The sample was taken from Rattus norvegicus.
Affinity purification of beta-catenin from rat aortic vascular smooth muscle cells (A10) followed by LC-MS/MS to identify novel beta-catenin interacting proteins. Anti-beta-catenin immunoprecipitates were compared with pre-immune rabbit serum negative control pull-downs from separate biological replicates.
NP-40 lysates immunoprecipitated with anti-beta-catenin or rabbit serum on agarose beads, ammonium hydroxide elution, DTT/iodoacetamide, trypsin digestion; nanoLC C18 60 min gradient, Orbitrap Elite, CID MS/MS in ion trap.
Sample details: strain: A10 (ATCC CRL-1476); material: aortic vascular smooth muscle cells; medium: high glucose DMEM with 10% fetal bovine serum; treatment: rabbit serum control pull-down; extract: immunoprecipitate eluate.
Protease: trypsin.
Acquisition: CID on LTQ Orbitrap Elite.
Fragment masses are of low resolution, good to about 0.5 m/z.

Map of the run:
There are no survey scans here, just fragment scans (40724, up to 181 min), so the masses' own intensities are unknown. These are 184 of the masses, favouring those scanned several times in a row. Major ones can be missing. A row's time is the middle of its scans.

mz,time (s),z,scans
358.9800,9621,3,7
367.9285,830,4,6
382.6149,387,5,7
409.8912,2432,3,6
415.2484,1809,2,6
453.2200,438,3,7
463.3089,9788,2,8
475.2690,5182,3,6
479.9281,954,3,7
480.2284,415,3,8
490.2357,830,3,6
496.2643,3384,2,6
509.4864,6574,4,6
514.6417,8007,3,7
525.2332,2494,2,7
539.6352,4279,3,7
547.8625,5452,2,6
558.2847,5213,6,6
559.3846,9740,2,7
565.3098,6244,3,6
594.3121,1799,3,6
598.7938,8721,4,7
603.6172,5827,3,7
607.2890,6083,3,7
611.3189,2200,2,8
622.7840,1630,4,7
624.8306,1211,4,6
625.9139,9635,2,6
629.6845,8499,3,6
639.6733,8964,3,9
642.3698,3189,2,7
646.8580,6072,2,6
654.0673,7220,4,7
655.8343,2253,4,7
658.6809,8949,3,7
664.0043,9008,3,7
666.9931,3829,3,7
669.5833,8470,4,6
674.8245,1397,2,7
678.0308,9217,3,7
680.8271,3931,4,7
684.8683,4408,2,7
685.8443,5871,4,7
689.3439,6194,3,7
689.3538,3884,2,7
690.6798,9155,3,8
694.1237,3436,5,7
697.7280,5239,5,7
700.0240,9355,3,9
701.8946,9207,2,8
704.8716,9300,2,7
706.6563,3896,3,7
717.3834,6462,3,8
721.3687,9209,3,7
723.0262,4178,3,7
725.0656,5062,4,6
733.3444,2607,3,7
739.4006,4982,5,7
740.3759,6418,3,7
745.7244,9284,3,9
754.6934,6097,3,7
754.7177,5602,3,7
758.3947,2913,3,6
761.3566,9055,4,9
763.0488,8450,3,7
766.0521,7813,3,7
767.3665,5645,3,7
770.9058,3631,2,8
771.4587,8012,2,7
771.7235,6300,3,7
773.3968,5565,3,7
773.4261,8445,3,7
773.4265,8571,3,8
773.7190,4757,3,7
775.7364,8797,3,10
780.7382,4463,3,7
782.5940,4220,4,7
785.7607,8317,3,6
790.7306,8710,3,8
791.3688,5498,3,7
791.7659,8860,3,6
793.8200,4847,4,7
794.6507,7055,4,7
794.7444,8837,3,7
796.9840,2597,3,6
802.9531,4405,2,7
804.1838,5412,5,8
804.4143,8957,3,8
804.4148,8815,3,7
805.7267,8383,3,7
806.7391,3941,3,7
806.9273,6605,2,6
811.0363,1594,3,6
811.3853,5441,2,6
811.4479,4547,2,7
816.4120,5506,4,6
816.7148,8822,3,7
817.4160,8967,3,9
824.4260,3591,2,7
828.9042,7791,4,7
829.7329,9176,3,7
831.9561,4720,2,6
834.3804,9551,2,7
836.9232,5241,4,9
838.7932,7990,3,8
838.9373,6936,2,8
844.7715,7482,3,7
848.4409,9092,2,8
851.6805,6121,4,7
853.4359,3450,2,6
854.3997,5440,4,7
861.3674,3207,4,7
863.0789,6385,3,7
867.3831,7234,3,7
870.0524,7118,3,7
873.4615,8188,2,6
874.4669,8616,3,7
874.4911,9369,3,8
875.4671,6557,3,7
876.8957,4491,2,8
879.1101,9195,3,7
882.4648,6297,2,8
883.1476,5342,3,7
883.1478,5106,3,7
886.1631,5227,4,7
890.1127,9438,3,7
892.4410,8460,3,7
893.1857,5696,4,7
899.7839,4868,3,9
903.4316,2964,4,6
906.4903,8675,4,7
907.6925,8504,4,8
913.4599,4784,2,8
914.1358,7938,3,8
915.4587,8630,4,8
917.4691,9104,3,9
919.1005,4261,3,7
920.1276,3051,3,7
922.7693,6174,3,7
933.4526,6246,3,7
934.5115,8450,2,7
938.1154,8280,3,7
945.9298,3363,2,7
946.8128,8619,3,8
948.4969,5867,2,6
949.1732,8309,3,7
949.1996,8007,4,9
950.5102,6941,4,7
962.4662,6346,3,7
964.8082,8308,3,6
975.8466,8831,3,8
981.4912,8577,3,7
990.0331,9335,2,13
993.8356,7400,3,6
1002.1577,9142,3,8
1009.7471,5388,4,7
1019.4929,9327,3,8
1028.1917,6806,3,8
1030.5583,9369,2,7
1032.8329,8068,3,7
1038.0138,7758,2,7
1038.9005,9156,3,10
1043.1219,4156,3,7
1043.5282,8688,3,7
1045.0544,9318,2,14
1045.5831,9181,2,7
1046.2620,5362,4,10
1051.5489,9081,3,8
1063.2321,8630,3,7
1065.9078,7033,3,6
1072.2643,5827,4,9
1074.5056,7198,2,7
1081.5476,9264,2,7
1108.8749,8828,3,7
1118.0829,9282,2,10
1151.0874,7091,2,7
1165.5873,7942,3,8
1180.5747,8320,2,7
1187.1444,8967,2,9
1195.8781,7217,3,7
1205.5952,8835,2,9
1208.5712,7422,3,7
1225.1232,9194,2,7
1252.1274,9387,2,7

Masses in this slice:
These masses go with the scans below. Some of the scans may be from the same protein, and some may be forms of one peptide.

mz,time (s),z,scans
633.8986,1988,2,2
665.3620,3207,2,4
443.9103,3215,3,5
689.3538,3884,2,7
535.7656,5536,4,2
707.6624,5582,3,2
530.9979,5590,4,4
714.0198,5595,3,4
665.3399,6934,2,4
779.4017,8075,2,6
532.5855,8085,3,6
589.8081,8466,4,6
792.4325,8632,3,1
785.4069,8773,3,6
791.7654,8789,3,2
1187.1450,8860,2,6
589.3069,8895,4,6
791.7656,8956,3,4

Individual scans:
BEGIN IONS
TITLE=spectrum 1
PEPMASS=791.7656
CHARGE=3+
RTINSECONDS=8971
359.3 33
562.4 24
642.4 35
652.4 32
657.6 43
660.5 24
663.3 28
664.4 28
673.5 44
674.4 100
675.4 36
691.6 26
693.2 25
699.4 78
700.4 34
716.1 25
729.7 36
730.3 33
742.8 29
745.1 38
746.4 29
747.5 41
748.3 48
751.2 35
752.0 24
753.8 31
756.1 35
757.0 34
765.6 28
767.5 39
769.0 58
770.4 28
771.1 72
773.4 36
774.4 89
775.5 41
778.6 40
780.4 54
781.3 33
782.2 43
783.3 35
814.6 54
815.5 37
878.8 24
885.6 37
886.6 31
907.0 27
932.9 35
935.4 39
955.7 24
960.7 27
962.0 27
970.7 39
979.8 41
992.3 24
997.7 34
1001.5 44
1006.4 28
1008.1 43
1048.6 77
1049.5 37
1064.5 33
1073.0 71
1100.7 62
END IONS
Plausible peptides:
- (cam)-TAAFLLPILSQIYADGPGEALR 55%
Source protein: RNA helicase (Ddx3x, D4ADE8), if the peptide is right
What each peak is: y3 = 359.3, y6 = 642.4, b12^2 = 663.3, b6 = 674.4, b6 isotope = 675.4, y7 = 699.4, y7 isotope = 700.4, b13^2 = 745.1, b14^2 = 780.4, y8 = 814.6, y9 = 885.6, y17^2 = 907.0, b9 = 997.7, b19^2 = 1008.1, y10 = 1048.6, y10 isotope = 1049.5, y20^2 = 1073.0

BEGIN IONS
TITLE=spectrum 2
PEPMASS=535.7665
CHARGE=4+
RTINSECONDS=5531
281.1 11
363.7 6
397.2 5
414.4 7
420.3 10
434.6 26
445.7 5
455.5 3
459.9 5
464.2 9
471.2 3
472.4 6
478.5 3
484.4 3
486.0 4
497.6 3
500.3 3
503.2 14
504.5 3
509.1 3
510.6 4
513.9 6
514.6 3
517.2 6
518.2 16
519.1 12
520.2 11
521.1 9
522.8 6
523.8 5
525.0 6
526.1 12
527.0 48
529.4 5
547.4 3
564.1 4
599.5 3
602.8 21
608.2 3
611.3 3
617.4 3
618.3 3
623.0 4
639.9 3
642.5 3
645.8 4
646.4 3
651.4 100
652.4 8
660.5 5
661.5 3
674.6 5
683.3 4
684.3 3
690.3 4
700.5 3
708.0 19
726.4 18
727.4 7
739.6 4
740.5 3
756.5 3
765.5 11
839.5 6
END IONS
Plausible peptides:
- HVINFDLPSDIEEYVH(cam)R 20%
- HVINFDLPSDIEE(cam)YVHR 10%
- HVINFDLPSDIE(cam)EYVHR 10%
- HVINFDLPSD(cam)IEEYVHR 5%
Too few site-determining ions to place the modification firmly.
Source protein: RNA helicase (Ddx3x, D4ADE8), if the peptide is right
What each peak is, assuming the first: b7^2 = 420.3, y10^3 = 434.6, b4 = 464.2, y9^2 = 602.8, b5 = 611.3, y10^2 = 651.4, y11^2 = 708.0, b6 = 726.4, b6 isotope = 727.4, y12^2 = 765.5, b7 = 839.5

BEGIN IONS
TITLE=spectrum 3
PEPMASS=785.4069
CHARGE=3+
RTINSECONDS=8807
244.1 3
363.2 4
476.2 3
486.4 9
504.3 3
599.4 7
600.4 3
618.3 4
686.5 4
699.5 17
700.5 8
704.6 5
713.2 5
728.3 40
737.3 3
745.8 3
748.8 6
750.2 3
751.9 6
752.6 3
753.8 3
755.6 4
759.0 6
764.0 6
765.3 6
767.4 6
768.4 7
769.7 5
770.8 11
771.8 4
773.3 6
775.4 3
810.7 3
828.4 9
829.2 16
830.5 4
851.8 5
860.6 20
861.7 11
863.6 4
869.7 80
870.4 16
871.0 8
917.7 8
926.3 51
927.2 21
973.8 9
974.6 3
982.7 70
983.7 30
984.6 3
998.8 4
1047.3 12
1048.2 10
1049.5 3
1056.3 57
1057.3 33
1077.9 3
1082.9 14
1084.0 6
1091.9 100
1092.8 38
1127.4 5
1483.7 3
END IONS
Plausible peptides:
- TAAFLLPILSQIYADGPGEALR with a calcium ion in place of two protons (+37.947 Da) (unlocalised) 40%
- GLQGTYQDVGSLHIGDVQLEKP 10%
The evidence is split between these peptides.
Source protein: RNA helicase (Ddx3x, D4ADE8), if the peptide is right
What each peak is, assuming the first: b3 = 244.1, a4 = 363.2, b5-18 = 486.4, b5 = 504.3, b6-18 = 599.4, y7 = 737.3, b14^2 = 751.9, b16-18^2 = 829.2, y16-18^2 = 860.6, y16^2 = 869.7, y17^2 = 926.3, y18-18^2 or y18-17^2 = 973.8, y18^2 = 982.7, b19^2 = 998.8, y19-18^2 = 1047.3, y19^2 = 1056.3, y20-18^2 or y20-17^2 = 1082.9, y20^2 = 1091.9, y21^2 = 1127.4

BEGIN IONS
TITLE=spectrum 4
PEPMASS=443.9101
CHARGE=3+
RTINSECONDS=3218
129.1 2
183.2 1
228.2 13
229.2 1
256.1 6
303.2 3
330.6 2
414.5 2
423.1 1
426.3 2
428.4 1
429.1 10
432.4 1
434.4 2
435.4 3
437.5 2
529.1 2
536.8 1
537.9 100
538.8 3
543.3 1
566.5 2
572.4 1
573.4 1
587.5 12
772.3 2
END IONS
Plausible peptides:
- (cam)-VVWVEELDKR 20%
- (cam)-VVWVEEIDKR 20%
These differ only by I and L, which have the same mass.
Source protein: RNA helicase (Ddx3x, D4ADE8), if the peptide is right
What each peak is, assuming the first: a2 = 228.2, b2 = 256.1, y2 = 303.2, y8^2 = 537.9, y9^2 = 587.5, y6-17 = 772.3

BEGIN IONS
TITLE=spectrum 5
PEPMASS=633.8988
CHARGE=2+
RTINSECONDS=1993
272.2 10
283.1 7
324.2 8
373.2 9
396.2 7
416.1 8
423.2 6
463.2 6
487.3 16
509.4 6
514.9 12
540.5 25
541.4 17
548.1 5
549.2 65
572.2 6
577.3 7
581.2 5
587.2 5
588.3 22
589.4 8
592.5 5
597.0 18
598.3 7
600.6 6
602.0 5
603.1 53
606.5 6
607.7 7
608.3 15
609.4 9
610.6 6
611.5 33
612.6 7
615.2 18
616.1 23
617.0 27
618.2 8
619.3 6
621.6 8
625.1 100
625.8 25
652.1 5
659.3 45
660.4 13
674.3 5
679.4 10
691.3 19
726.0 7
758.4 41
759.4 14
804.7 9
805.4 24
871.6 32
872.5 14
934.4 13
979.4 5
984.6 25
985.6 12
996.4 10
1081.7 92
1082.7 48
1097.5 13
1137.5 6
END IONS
Plausible peptides:
- (cam)-KPILVATAVAAR 85%
- K(cam)PILVATAVAAR 5%
Too few site-determining ions to place the modification firmly.
Source protein: a variant or close relative of RNA helicase (Ddx3x, D4ADE8)
What each peak is, assuming the first: b2 = 283.1, b3 = 396.2, y4 = 416.1, y5 = 487.3, b4 = 509.4, y6 = 588.3, y6 isotope = 589.4, b5 = 608.3, precursor-18^2 = 625.1, y7 = 659.3, y7 isotope = 660.4, b6 = 679.4, y8 = 758.4, y8 isotope = 759.4, y9 = 871.6, y9 isotope = 872.5, y10 = 984.6, y10 isotope = 985.6, y11 = 1081.7, y11 isotope = 1082.7

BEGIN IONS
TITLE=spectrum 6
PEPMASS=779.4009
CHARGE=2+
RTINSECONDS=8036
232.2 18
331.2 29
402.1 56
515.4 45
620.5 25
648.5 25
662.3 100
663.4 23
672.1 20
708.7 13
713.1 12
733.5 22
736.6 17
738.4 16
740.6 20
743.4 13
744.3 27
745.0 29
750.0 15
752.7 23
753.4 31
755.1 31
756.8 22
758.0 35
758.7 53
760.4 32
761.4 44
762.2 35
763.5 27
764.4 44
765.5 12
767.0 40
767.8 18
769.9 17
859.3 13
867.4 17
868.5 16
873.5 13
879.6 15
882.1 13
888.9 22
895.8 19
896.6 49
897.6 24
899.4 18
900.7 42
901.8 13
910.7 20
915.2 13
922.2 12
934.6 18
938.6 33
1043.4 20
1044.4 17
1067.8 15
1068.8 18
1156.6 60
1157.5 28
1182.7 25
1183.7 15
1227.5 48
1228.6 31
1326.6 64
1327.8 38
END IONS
Plausible peptides:
- DFLDEYIFLAVGR 99%
Source protein: RNA helicase (Ddx3x, D4ADE8)
What each peak is: y2 = 232.2, y3 = 331.2, y4 = 402.1, y5 = 515.4, y11^2 = 648.5, y6 = 662.3, y6 isotope = 663.4, b7 = 896.6, b7 isotope = 897.6, y8 = 938.6, b8 = 1043.4, b8 isotope = 1044.4, y9 = 1067.8, b9 = 1156.6, b9 isotope = 1157.5, y10 = 1182.7, y10 isotope = 1183.7, b10 = 1227.5, b10 isotope = 1228.6, b11 = 1326.6

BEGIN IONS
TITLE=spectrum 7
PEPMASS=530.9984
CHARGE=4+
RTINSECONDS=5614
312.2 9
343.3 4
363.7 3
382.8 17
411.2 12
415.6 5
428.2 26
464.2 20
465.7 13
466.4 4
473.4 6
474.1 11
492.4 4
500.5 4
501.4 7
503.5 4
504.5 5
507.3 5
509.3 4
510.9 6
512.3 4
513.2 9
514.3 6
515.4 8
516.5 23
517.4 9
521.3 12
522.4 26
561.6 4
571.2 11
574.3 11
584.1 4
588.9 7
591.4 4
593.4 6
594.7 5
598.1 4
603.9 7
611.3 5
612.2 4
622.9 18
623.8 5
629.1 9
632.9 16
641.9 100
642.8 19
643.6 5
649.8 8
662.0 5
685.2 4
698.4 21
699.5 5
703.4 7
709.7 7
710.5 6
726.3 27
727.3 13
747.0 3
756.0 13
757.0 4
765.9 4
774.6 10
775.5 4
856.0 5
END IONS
Plausible peptides:
- HVINFDLPSDIEEYVHR plus a calcium ion in place of two protons (+37.947 Da), site not determined 90%
Source protein: RNA helicase (Ddx3x, D4ADE8)
What each peak is: y2 = 312.2, y3 = 411.2, y10^3 = 428.2, b4 = 464.2, b9^2 = 512.3, y4 = 574.3, b5 = 611.3, y15^3 = 629.1, y10-18^2 = 632.9, y10^2 = 641.9, y11^2 = 698.4, y5 = 703.4, b6 = 726.3, b6 isotope = 727.3, y12^2 = 756.0, b13^2 = 774.6

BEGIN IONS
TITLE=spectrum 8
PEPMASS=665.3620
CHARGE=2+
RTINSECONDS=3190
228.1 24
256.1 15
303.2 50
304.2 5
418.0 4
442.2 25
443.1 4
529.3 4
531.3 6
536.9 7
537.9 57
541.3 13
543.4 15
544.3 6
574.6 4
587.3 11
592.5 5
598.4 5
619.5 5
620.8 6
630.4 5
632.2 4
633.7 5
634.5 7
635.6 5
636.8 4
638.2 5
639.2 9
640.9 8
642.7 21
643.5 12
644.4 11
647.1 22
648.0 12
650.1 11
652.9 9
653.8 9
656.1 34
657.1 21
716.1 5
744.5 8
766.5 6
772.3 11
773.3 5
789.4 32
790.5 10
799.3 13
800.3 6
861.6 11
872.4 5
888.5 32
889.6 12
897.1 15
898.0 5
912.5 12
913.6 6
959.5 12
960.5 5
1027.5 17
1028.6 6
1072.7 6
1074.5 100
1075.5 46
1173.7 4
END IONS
Plausible peptides:
- (cam)-VVWVEELDKR 45%
- (cam)-VVWVEEIDKR 45%
These differ only by I and L, which have the same mass.
Source protein: RNA helicase (Ddx3x, D4ADE8)
What each peak is, assuming the first: a2 = 228.1, b2 = 256.1, y2 = 303.2, b3 = 442.2, b3 isotope = 443.1, y4 = 531.3, y8^2 = 537.9, b4 = 541.3, y9^2 = 587.3, precursor-18^2 = 656.1, y6-17 = 772.3, y6-17 isotope = 773.3, y6 = 789.4, y6 isotope = 790.5, b6 = 799.3, b6 isotope = 800.3, y7 = 888.5, y7 isotope = 889.6, b7 = 912.5, b7 isotope = 913.6, b8 = 1027.5, b8 isotope = 1028.6, y8 = 1074.5, y8 isotope = 1075.5, y9 = 1173.7

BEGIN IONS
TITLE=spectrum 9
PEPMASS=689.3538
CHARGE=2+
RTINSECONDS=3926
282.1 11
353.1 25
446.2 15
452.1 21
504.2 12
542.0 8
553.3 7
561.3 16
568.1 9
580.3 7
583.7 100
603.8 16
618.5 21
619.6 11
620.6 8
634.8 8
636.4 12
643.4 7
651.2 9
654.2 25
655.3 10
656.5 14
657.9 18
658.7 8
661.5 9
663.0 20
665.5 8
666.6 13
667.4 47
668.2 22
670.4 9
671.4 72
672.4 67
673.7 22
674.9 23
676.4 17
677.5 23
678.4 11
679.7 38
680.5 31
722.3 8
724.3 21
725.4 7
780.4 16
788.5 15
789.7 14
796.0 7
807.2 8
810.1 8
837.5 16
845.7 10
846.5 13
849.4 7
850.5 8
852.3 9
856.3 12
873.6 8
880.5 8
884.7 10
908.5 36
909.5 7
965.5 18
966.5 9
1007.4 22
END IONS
Plausible peptides:
- E(cam)LAVQIYEEAR 35%
Source protein: RNA helicase (Ddx3x, D4ADE8), if the peptide is right
What each peak is: b2-18 = 282.1, b3-18 = 353.1, b4-18 = 452.1, y4 = 504.2, b5-18 = 580.3, y5 = 667.4, y5 isotope = 668.2, y6 = 780.4, y7 = 908.5, y7 isotope = 909.5, y8 = 1007.4

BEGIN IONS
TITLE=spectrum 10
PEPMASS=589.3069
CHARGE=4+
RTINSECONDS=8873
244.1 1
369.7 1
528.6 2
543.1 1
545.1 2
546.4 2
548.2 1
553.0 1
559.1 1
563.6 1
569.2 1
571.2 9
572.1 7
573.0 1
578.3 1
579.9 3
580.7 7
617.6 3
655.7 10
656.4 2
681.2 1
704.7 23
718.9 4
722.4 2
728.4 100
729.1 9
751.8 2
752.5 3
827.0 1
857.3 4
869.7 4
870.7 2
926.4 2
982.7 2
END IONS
Plausible peptides:
- TAAFLLPILSQIYADGPGEALR and a calcium ion in place of two protons (+37.947 Da), position not fixed by the fragments 40%
Source protein: RNA helicase (Ddx3x, D4ADE8), if the peptide is right
What each peak is: b6 = 617.6, y12-18^2 or y12-17^2 = 655.7, b16^2 = 857.3, y16^2 = 869.7

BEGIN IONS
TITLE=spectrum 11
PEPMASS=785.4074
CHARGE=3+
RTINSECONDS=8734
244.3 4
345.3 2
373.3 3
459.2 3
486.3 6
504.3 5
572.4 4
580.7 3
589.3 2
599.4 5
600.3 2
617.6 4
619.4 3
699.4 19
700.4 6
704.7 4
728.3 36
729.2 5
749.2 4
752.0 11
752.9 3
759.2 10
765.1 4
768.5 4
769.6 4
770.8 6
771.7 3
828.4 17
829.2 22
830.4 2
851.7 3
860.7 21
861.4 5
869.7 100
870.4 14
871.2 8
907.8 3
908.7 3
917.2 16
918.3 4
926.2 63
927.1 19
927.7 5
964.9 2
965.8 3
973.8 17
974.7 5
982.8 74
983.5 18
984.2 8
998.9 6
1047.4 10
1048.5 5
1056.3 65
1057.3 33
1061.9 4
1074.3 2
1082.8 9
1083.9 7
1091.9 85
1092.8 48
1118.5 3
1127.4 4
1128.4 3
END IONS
Plausible peptides:
- TAAFLLPILSQIYADGPGEALR plus a calcium ion in place of two protons (+37.947 Da), site not determined 40%
Source protein: RNA helicase (Ddx3x, D4ADE8), if the peptide is right
What each peak is: b3 = 244.3, b4-18 = 373.3, b5-18 = 486.3, b5 = 504.3, b6-18 = 599.4, y7 = 699.4, y7 isotope = 700.4, b14^2 = 752.0, b15^2 = 828.4, y16-18^2 or y16-17^2 = 860.7, y16^2 = 869.7, y17-18^2 = 917.2, y17^2 = 926.2, y18-18^2 or y18-17^2 = 973.8, y18^2 = 982.8, y19-18^2 or y19-17^2 = 1047.4, y19^2 = 1056.3, y20-18^2 = 1082.8, y20^2 = 1091.9

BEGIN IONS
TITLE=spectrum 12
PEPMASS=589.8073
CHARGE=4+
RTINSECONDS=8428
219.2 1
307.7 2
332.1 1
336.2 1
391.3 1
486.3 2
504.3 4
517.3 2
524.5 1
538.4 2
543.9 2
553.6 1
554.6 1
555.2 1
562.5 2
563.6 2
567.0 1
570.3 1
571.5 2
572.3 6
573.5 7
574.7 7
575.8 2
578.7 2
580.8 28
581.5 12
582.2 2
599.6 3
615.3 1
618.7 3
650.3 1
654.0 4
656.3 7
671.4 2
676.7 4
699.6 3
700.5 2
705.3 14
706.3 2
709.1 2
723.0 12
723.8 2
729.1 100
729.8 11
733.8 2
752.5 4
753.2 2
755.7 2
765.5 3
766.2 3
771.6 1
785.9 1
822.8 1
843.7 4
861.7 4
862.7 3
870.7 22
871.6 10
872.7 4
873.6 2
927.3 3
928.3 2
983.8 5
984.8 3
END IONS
Plausible peptides: no peptide assigned

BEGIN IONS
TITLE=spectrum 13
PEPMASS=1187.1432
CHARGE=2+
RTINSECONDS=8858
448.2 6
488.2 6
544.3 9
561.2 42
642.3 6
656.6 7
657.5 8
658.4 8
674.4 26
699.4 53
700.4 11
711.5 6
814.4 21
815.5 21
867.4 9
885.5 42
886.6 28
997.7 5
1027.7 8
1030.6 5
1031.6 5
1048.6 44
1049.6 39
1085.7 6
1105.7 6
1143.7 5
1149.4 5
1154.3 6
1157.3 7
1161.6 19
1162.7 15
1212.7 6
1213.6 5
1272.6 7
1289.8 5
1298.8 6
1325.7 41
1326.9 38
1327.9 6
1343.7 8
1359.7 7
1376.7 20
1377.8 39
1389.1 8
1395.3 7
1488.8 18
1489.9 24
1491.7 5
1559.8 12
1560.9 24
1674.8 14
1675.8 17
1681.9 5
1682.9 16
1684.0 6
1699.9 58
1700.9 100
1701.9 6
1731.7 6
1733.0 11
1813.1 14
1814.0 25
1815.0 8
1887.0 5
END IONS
Plausible peptides:
- (cam)-TAAFLLPILSQIYADGPGEALR 70%
Source protein: RNA helicase (Ddx3x, D4ADE8), if the peptide is right
What each peak is: b4 = 448.2, y4 = 488.2, b5-17 = 544.3, b5 = 561.2, y6 = 642.3, b6 = 674.4, y7 = 699.4, y7 isotope = 700.4, y8 = 814.4, y9-18 = 867.4, y9 = 885.5, y9 isotope = 886.6, b9 = 997.7, y10-18 = 1030.6, y10-17 = 1031.6, y10 = 1048.6, y11-18 = 1143.7, y11 = 1161.6, y11 isotope = 1162.7, b11 = 1212.7, b11 isotope = 1213.6, y12-17 = 1272.6, y12 = 1289.8, b12 = 1325.7, b12 isotope = 1326.9, y13-17 = 1359.7, y13 = 1376.7, b13 = 1488.8, y14 = 1489.9, b14 = 1559.8, b15 = 1674.8, b15 isotope = 1675.8, y16-18 = 1681.9, y16-17 = 1682.9, y16-17 isotope = 1684.0, y16 = 1699.9, y17 = 1813.1

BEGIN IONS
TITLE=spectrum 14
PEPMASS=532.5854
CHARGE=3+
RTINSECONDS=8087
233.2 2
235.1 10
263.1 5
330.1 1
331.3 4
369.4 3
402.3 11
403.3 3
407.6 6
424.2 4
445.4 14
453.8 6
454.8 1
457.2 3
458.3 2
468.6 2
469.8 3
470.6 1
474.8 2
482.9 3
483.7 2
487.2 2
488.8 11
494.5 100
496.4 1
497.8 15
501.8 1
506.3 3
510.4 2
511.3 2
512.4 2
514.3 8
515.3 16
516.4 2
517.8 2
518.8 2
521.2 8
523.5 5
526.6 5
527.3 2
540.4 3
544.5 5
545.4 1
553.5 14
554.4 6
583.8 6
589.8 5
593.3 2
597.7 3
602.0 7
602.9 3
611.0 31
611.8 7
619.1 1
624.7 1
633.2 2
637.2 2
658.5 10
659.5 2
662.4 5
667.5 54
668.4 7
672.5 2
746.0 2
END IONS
Against scan 6, this peptide measures about 37.95 Da heavier. Recurring here: that scan's y3, y4, y5 and y6. Shifted by that mass, divided by the ion's charge: scan 6's y11^2 to 667.5.
Plausible peptides:
- DFLDEYIFLAVGR plus a calcium ion in place of two protons (+37.947 Da), site not determined 90%
Source protein: RNA helicase (Ddx3x, D4ADE8)
What each peak is: a2 = 235.1, b2 = 263.1, y3 = 331.3, y4 = 402.3, y4 isotope = 403.3, y8^2 = 469.8, y5 = 515.3, y5 isotope = 516.4, y9^2 = 553.5, y10^2 = 611.0, y11-18^2 = 658.5, y6 = 662.4, y11^2 = 667.5

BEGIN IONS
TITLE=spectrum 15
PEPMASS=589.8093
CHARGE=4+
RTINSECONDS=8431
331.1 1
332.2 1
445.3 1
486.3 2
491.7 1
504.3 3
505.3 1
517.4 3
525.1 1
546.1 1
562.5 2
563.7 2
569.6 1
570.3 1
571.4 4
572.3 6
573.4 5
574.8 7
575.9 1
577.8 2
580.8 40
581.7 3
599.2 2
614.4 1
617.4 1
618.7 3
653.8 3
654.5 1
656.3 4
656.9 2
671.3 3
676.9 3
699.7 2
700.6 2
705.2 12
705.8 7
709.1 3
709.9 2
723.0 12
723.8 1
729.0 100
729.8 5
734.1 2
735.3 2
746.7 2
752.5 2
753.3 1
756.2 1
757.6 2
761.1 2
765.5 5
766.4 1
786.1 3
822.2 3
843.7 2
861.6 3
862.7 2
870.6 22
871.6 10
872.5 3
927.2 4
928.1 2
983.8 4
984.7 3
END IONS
Plausible peptides:
- TAAFLLPILSQIYTDGPGEALK with a potassium ion in place of a proton (+37.956 Da); the site is not settled 40%
Source protein: a variant or close relative of RNA helicase (Ddx3x, D4ADE8), if the peptide is right
What each peak is: b5-18 = 486.3, b5 = 504.3, b5 isotope = 505.3, y5 = 517.4, y7 = 671.3, y13^2 = 709.1, y14^2 = 765.5, y16^2 = 870.6, y17^2 = 927.2

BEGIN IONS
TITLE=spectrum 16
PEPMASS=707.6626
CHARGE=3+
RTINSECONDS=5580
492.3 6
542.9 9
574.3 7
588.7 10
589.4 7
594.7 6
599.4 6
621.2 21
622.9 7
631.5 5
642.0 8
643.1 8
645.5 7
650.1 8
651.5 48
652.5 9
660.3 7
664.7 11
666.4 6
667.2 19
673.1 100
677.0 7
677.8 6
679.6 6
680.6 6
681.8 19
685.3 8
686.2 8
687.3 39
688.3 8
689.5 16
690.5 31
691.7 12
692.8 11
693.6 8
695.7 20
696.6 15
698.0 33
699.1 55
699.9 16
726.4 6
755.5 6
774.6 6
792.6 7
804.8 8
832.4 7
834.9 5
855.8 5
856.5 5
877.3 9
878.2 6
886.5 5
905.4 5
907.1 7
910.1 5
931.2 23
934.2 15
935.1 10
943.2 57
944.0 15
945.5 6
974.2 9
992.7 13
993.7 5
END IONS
Plausible peptides:
- HVINFDLPSDIEEYVHR, carrying a calcium ion in place of two protons (+37.947 Da) at an undetermined site 90%
Source protein: RNA helicase (Ddx3x, D4ADE8)
What each peak is: b10^2 = 588.7, y5-18 = 685.3, y6 = 832.4, b7 = 877.3, b7 isotope = 878.2, y14^2 = 886.5, y15^2 = 943.2, y7 = 945.5, b16^2 or b8 = 974.2, y16^2 = 992.7

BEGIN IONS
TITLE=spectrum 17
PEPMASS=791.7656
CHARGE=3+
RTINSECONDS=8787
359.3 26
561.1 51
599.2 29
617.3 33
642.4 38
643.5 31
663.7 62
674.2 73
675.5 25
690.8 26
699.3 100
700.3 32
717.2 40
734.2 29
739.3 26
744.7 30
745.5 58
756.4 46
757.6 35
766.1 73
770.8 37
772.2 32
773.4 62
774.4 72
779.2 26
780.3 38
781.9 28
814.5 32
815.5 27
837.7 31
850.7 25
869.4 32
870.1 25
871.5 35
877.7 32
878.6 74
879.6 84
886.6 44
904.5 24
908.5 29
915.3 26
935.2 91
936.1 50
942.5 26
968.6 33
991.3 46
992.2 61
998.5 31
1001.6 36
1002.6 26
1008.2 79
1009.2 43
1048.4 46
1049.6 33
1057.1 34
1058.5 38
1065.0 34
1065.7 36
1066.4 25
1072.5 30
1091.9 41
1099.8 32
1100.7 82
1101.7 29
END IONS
Plausible peptides:
- (cam)-TAAFLLPILSQIYADGPGEALR 60%
- TAAFLLPILSQIYADGPGE(cam)ALR 5%
Too few site-determining ions to place the modification firmly.
Source protein: RNA helicase (Ddx3x, D4ADE8), if the peptide is right
What each peak is, assuming the first: y3 = 359.3, b5 = 561.1, y6 = 642.4, b12^2 = 663.7, y7 = 699.3, y7 isotope = 700.3, y14^2 = 745.5, b14^2 = 780.3, y8 = 814.5, b15^2 = 837.7, y16^2 = 850.7, b17^2 = 915.3, b19^2 = 1008.2, y10 = 1048.4, y10 isotope = 1049.6, y20^2 = 1072.5

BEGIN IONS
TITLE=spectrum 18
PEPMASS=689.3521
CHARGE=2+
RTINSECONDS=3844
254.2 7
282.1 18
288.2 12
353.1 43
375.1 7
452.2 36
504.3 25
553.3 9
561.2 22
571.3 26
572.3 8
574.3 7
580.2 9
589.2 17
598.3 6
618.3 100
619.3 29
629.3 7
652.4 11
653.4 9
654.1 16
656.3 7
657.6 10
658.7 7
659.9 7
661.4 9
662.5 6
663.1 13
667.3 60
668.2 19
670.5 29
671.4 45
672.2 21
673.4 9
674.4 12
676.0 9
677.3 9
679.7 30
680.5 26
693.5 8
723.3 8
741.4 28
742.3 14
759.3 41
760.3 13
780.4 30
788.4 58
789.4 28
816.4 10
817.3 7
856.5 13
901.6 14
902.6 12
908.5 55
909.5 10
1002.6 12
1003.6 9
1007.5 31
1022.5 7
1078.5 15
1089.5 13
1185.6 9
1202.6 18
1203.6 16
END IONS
Plausible peptides:
- E(cam)LAVQIYEEAR 55%
Source protein: RNA helicase (Ddx3x, D4ADE8), if the peptide is right
What each peak is: b2-18 = 282.1, b3-18 = 353.1, y3 = 375.1, b4-18 = 452.2, y4 = 504.3, b5 = 598.3, y5 = 667.3, y5 isotope = 668.2, b6-18 = 693.5, y6 = 780.4, b7-18 = 856.5, y7 = 908.5, y7 isotope = 909.5, y8 = 1007.5, y9 = 1078.5, b10-18 = 1185.6

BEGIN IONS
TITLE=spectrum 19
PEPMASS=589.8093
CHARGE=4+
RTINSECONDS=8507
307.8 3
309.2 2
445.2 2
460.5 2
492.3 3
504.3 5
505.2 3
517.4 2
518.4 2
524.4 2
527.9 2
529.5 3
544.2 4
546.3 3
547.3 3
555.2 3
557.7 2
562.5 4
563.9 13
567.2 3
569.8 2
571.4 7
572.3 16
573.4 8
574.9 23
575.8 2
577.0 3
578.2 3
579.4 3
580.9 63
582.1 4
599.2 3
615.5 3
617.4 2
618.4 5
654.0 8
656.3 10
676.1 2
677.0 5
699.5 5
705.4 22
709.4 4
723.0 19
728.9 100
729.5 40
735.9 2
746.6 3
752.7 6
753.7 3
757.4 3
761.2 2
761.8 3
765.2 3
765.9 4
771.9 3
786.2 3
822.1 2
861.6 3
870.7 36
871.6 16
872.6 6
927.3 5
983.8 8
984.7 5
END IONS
Plausible peptides: not identified

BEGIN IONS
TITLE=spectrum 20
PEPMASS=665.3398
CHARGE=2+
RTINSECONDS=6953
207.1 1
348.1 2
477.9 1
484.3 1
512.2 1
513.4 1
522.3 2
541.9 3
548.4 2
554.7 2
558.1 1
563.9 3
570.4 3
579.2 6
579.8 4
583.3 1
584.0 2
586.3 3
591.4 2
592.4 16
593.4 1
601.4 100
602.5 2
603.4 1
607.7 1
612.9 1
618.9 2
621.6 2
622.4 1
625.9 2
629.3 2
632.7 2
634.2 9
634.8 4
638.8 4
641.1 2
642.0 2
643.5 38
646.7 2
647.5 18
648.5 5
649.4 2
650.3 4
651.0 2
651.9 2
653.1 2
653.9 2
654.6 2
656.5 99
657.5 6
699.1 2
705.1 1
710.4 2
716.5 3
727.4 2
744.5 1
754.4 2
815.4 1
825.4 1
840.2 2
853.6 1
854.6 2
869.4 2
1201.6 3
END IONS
Plausible peptides:
- SFLLDLLNATGK with a calcium ion in place of two protons (+37.947 Da); the site is not settled 70%
Source protein: RNA helicase (Ddx3x, D4ADE8), if the peptide is right
What each peak is: precursor-18^2 = 656.5, y7 = 716.5, y8 = 869.4

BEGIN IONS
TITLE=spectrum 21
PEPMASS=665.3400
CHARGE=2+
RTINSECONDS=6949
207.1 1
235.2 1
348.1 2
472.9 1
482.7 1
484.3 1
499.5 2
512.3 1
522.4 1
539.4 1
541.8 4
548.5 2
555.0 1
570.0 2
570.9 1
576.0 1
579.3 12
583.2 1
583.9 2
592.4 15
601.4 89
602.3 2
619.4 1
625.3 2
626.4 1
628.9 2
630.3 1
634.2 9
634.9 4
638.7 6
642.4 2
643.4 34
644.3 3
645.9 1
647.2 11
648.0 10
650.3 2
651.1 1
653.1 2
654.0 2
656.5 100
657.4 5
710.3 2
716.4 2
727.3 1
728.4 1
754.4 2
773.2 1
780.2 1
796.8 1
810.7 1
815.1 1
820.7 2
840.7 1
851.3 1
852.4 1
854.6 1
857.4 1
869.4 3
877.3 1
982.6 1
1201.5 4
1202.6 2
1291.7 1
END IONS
Plausible peptides:
- SFLLDLLNATGK with a calcium ion in place of two protons (+37.947 Da); the site is not settled 60%
Source protein: RNA helicase (Ddx3x, D4ADE8), if the peptide is right
What each peak is: y10^2 = 548.5, precursor-18^2 = 656.5, b6-17 = 710.3, y7 = 716.4, y8 = 869.4

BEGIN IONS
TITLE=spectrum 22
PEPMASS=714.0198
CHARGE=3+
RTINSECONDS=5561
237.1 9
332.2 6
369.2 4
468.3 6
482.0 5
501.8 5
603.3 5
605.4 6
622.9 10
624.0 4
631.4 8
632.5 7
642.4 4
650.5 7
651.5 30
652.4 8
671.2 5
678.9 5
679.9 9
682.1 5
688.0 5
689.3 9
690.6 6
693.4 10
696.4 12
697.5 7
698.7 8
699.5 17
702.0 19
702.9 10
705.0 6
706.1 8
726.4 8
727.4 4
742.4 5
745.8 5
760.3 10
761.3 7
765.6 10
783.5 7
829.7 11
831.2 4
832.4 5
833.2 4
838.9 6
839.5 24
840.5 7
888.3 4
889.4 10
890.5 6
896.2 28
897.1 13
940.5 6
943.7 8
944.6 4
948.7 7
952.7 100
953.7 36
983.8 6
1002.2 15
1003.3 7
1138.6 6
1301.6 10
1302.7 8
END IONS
Against scan 7, this peptide measures about 19.07 Da heavier. The peaks in common include scan 7's b6. Shifted by that mass, divided by the ion's charge: scan 7's y10^2 to 651.5, y12^2 to 765.6.
Plausible peptides:
- HVINFDLPSDIEEYVH(cam)R 75%
Source protein: RNA helicase (Ddx3x, D4ADE8), if the peptide is right
What each peak is: b2 = 237.1, b3-18 = 332.2, y2 = 369.2, y3 = 468.3, y7^2 = 501.8, y4 = 631.4, y10^2 = 651.5, b6 = 726.4, b6 isotope = 727.4, y5-18 = 742.4, y5 = 760.3, y12^2 = 765.6, y13^2 = 838.9, b7 = 839.5, b7 isotope = 840.5, y6 = 889.4, y6 isotope = 890.5, y14^2 = 896.2, y15^2 = 952.7, y16^2 or y7 = 1002.2, b10 = 1138.6, y10 = 1301.6, y10 isotope = 1302.7

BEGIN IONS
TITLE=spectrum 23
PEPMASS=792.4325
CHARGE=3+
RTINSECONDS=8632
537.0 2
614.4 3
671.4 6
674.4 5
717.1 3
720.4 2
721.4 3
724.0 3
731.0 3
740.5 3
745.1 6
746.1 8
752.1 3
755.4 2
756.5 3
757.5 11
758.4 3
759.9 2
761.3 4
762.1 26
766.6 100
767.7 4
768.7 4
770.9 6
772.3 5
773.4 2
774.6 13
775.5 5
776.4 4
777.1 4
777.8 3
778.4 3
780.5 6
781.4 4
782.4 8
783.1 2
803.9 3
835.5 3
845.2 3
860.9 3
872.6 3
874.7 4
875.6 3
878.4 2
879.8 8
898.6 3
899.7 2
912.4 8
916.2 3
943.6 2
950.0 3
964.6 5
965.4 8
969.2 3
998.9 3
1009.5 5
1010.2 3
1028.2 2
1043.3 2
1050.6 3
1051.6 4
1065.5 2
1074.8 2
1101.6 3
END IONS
Plausible peptides: no reliable match

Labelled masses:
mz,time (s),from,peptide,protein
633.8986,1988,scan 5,(cam)-KPILVATAVAAR (site uncertain),a variant or close relative of Ddx3x
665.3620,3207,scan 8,(cam)-VVWVEELDKR (I or L uncertain),Ddx3x
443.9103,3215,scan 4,(cam)-VVWVEELDKR (only a guess),"Ddx3x, if the peptide is right"
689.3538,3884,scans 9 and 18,E(cam)LAVQIYEEAR (uncertain),"Ddx3x, if the peptide is right"
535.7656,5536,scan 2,HVINFDLPSDIEEYVH(cam)R (only a guess),"Ddx3x, if the peptide is right"
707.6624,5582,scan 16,HVINFDLPSDIEEYVHR + a calcium ion in place of two protons (+37.947 Da) (site open),Ddx3x
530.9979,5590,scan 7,HVINFDLPSDIEEYVHR + a calcium ion in place of two protons (+37.947 Da) (site open),Ddx3x
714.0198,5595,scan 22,HVINFDLPSDIEEYVH(cam)R (uncertain),"Ddx3x, if the peptide is right"
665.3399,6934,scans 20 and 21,SFLLDLLNATGK with a calcium ion in place of two protons (+37.947 Da); the site is not settled (uncertain),"Ddx3x, if the peptide is right"
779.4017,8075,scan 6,DFLDEYIFLAVGR,Ddx3x
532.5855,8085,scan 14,DFLDEYIFLAVGR with a calcium ion in place of two protons (+37.947 Da) (unlocalised),Ddx3x
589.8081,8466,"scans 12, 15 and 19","TAAFLLPILSQIYTDGPGEALK plus a potassium ion in place of a proton (+37.956 Da), site not determined (only a guess)","a variant or close relative of Ddx3x, if the peptide is right"
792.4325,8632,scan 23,no label,-
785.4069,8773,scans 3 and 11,"TAAFLLPILSQIYADGPGEALR and a calcium ion in place of two protons (+37.947 Da), position not fixed by the fragments (only a guess)","Ddx3x, if the peptide is right"
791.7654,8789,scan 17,(cam)-TAAFLLPILSQIYADGPGEALR (uncertain),"Ddx3x, if the peptide is right"
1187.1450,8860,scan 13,(cam)-TAAFLLPILSQIYADGPGEALR (uncertain),"Ddx3x, if the peptide is right"
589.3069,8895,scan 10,TAAFLLPILSQIYADGPGEALR with a calcium ion in place of two protons (+37.947 Da); the site is not settled (only a guess),"Ddx3x, if the peptide is right"
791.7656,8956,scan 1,(cam)-TAAFLLPILSQIYADGPGEALR (uncertain),"Ddx3x, if the peptide is right"

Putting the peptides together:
- Scans 5, 6, 7, 8, 14 and 16: 4 peptides of RNA helicase (Ddx3x, D4ADE8) or of its close relatives. Scans 1, 2, 3, 4, 9, 10, 11, 13, 15, 17, 18, 20, 21 and 22 may belong here too.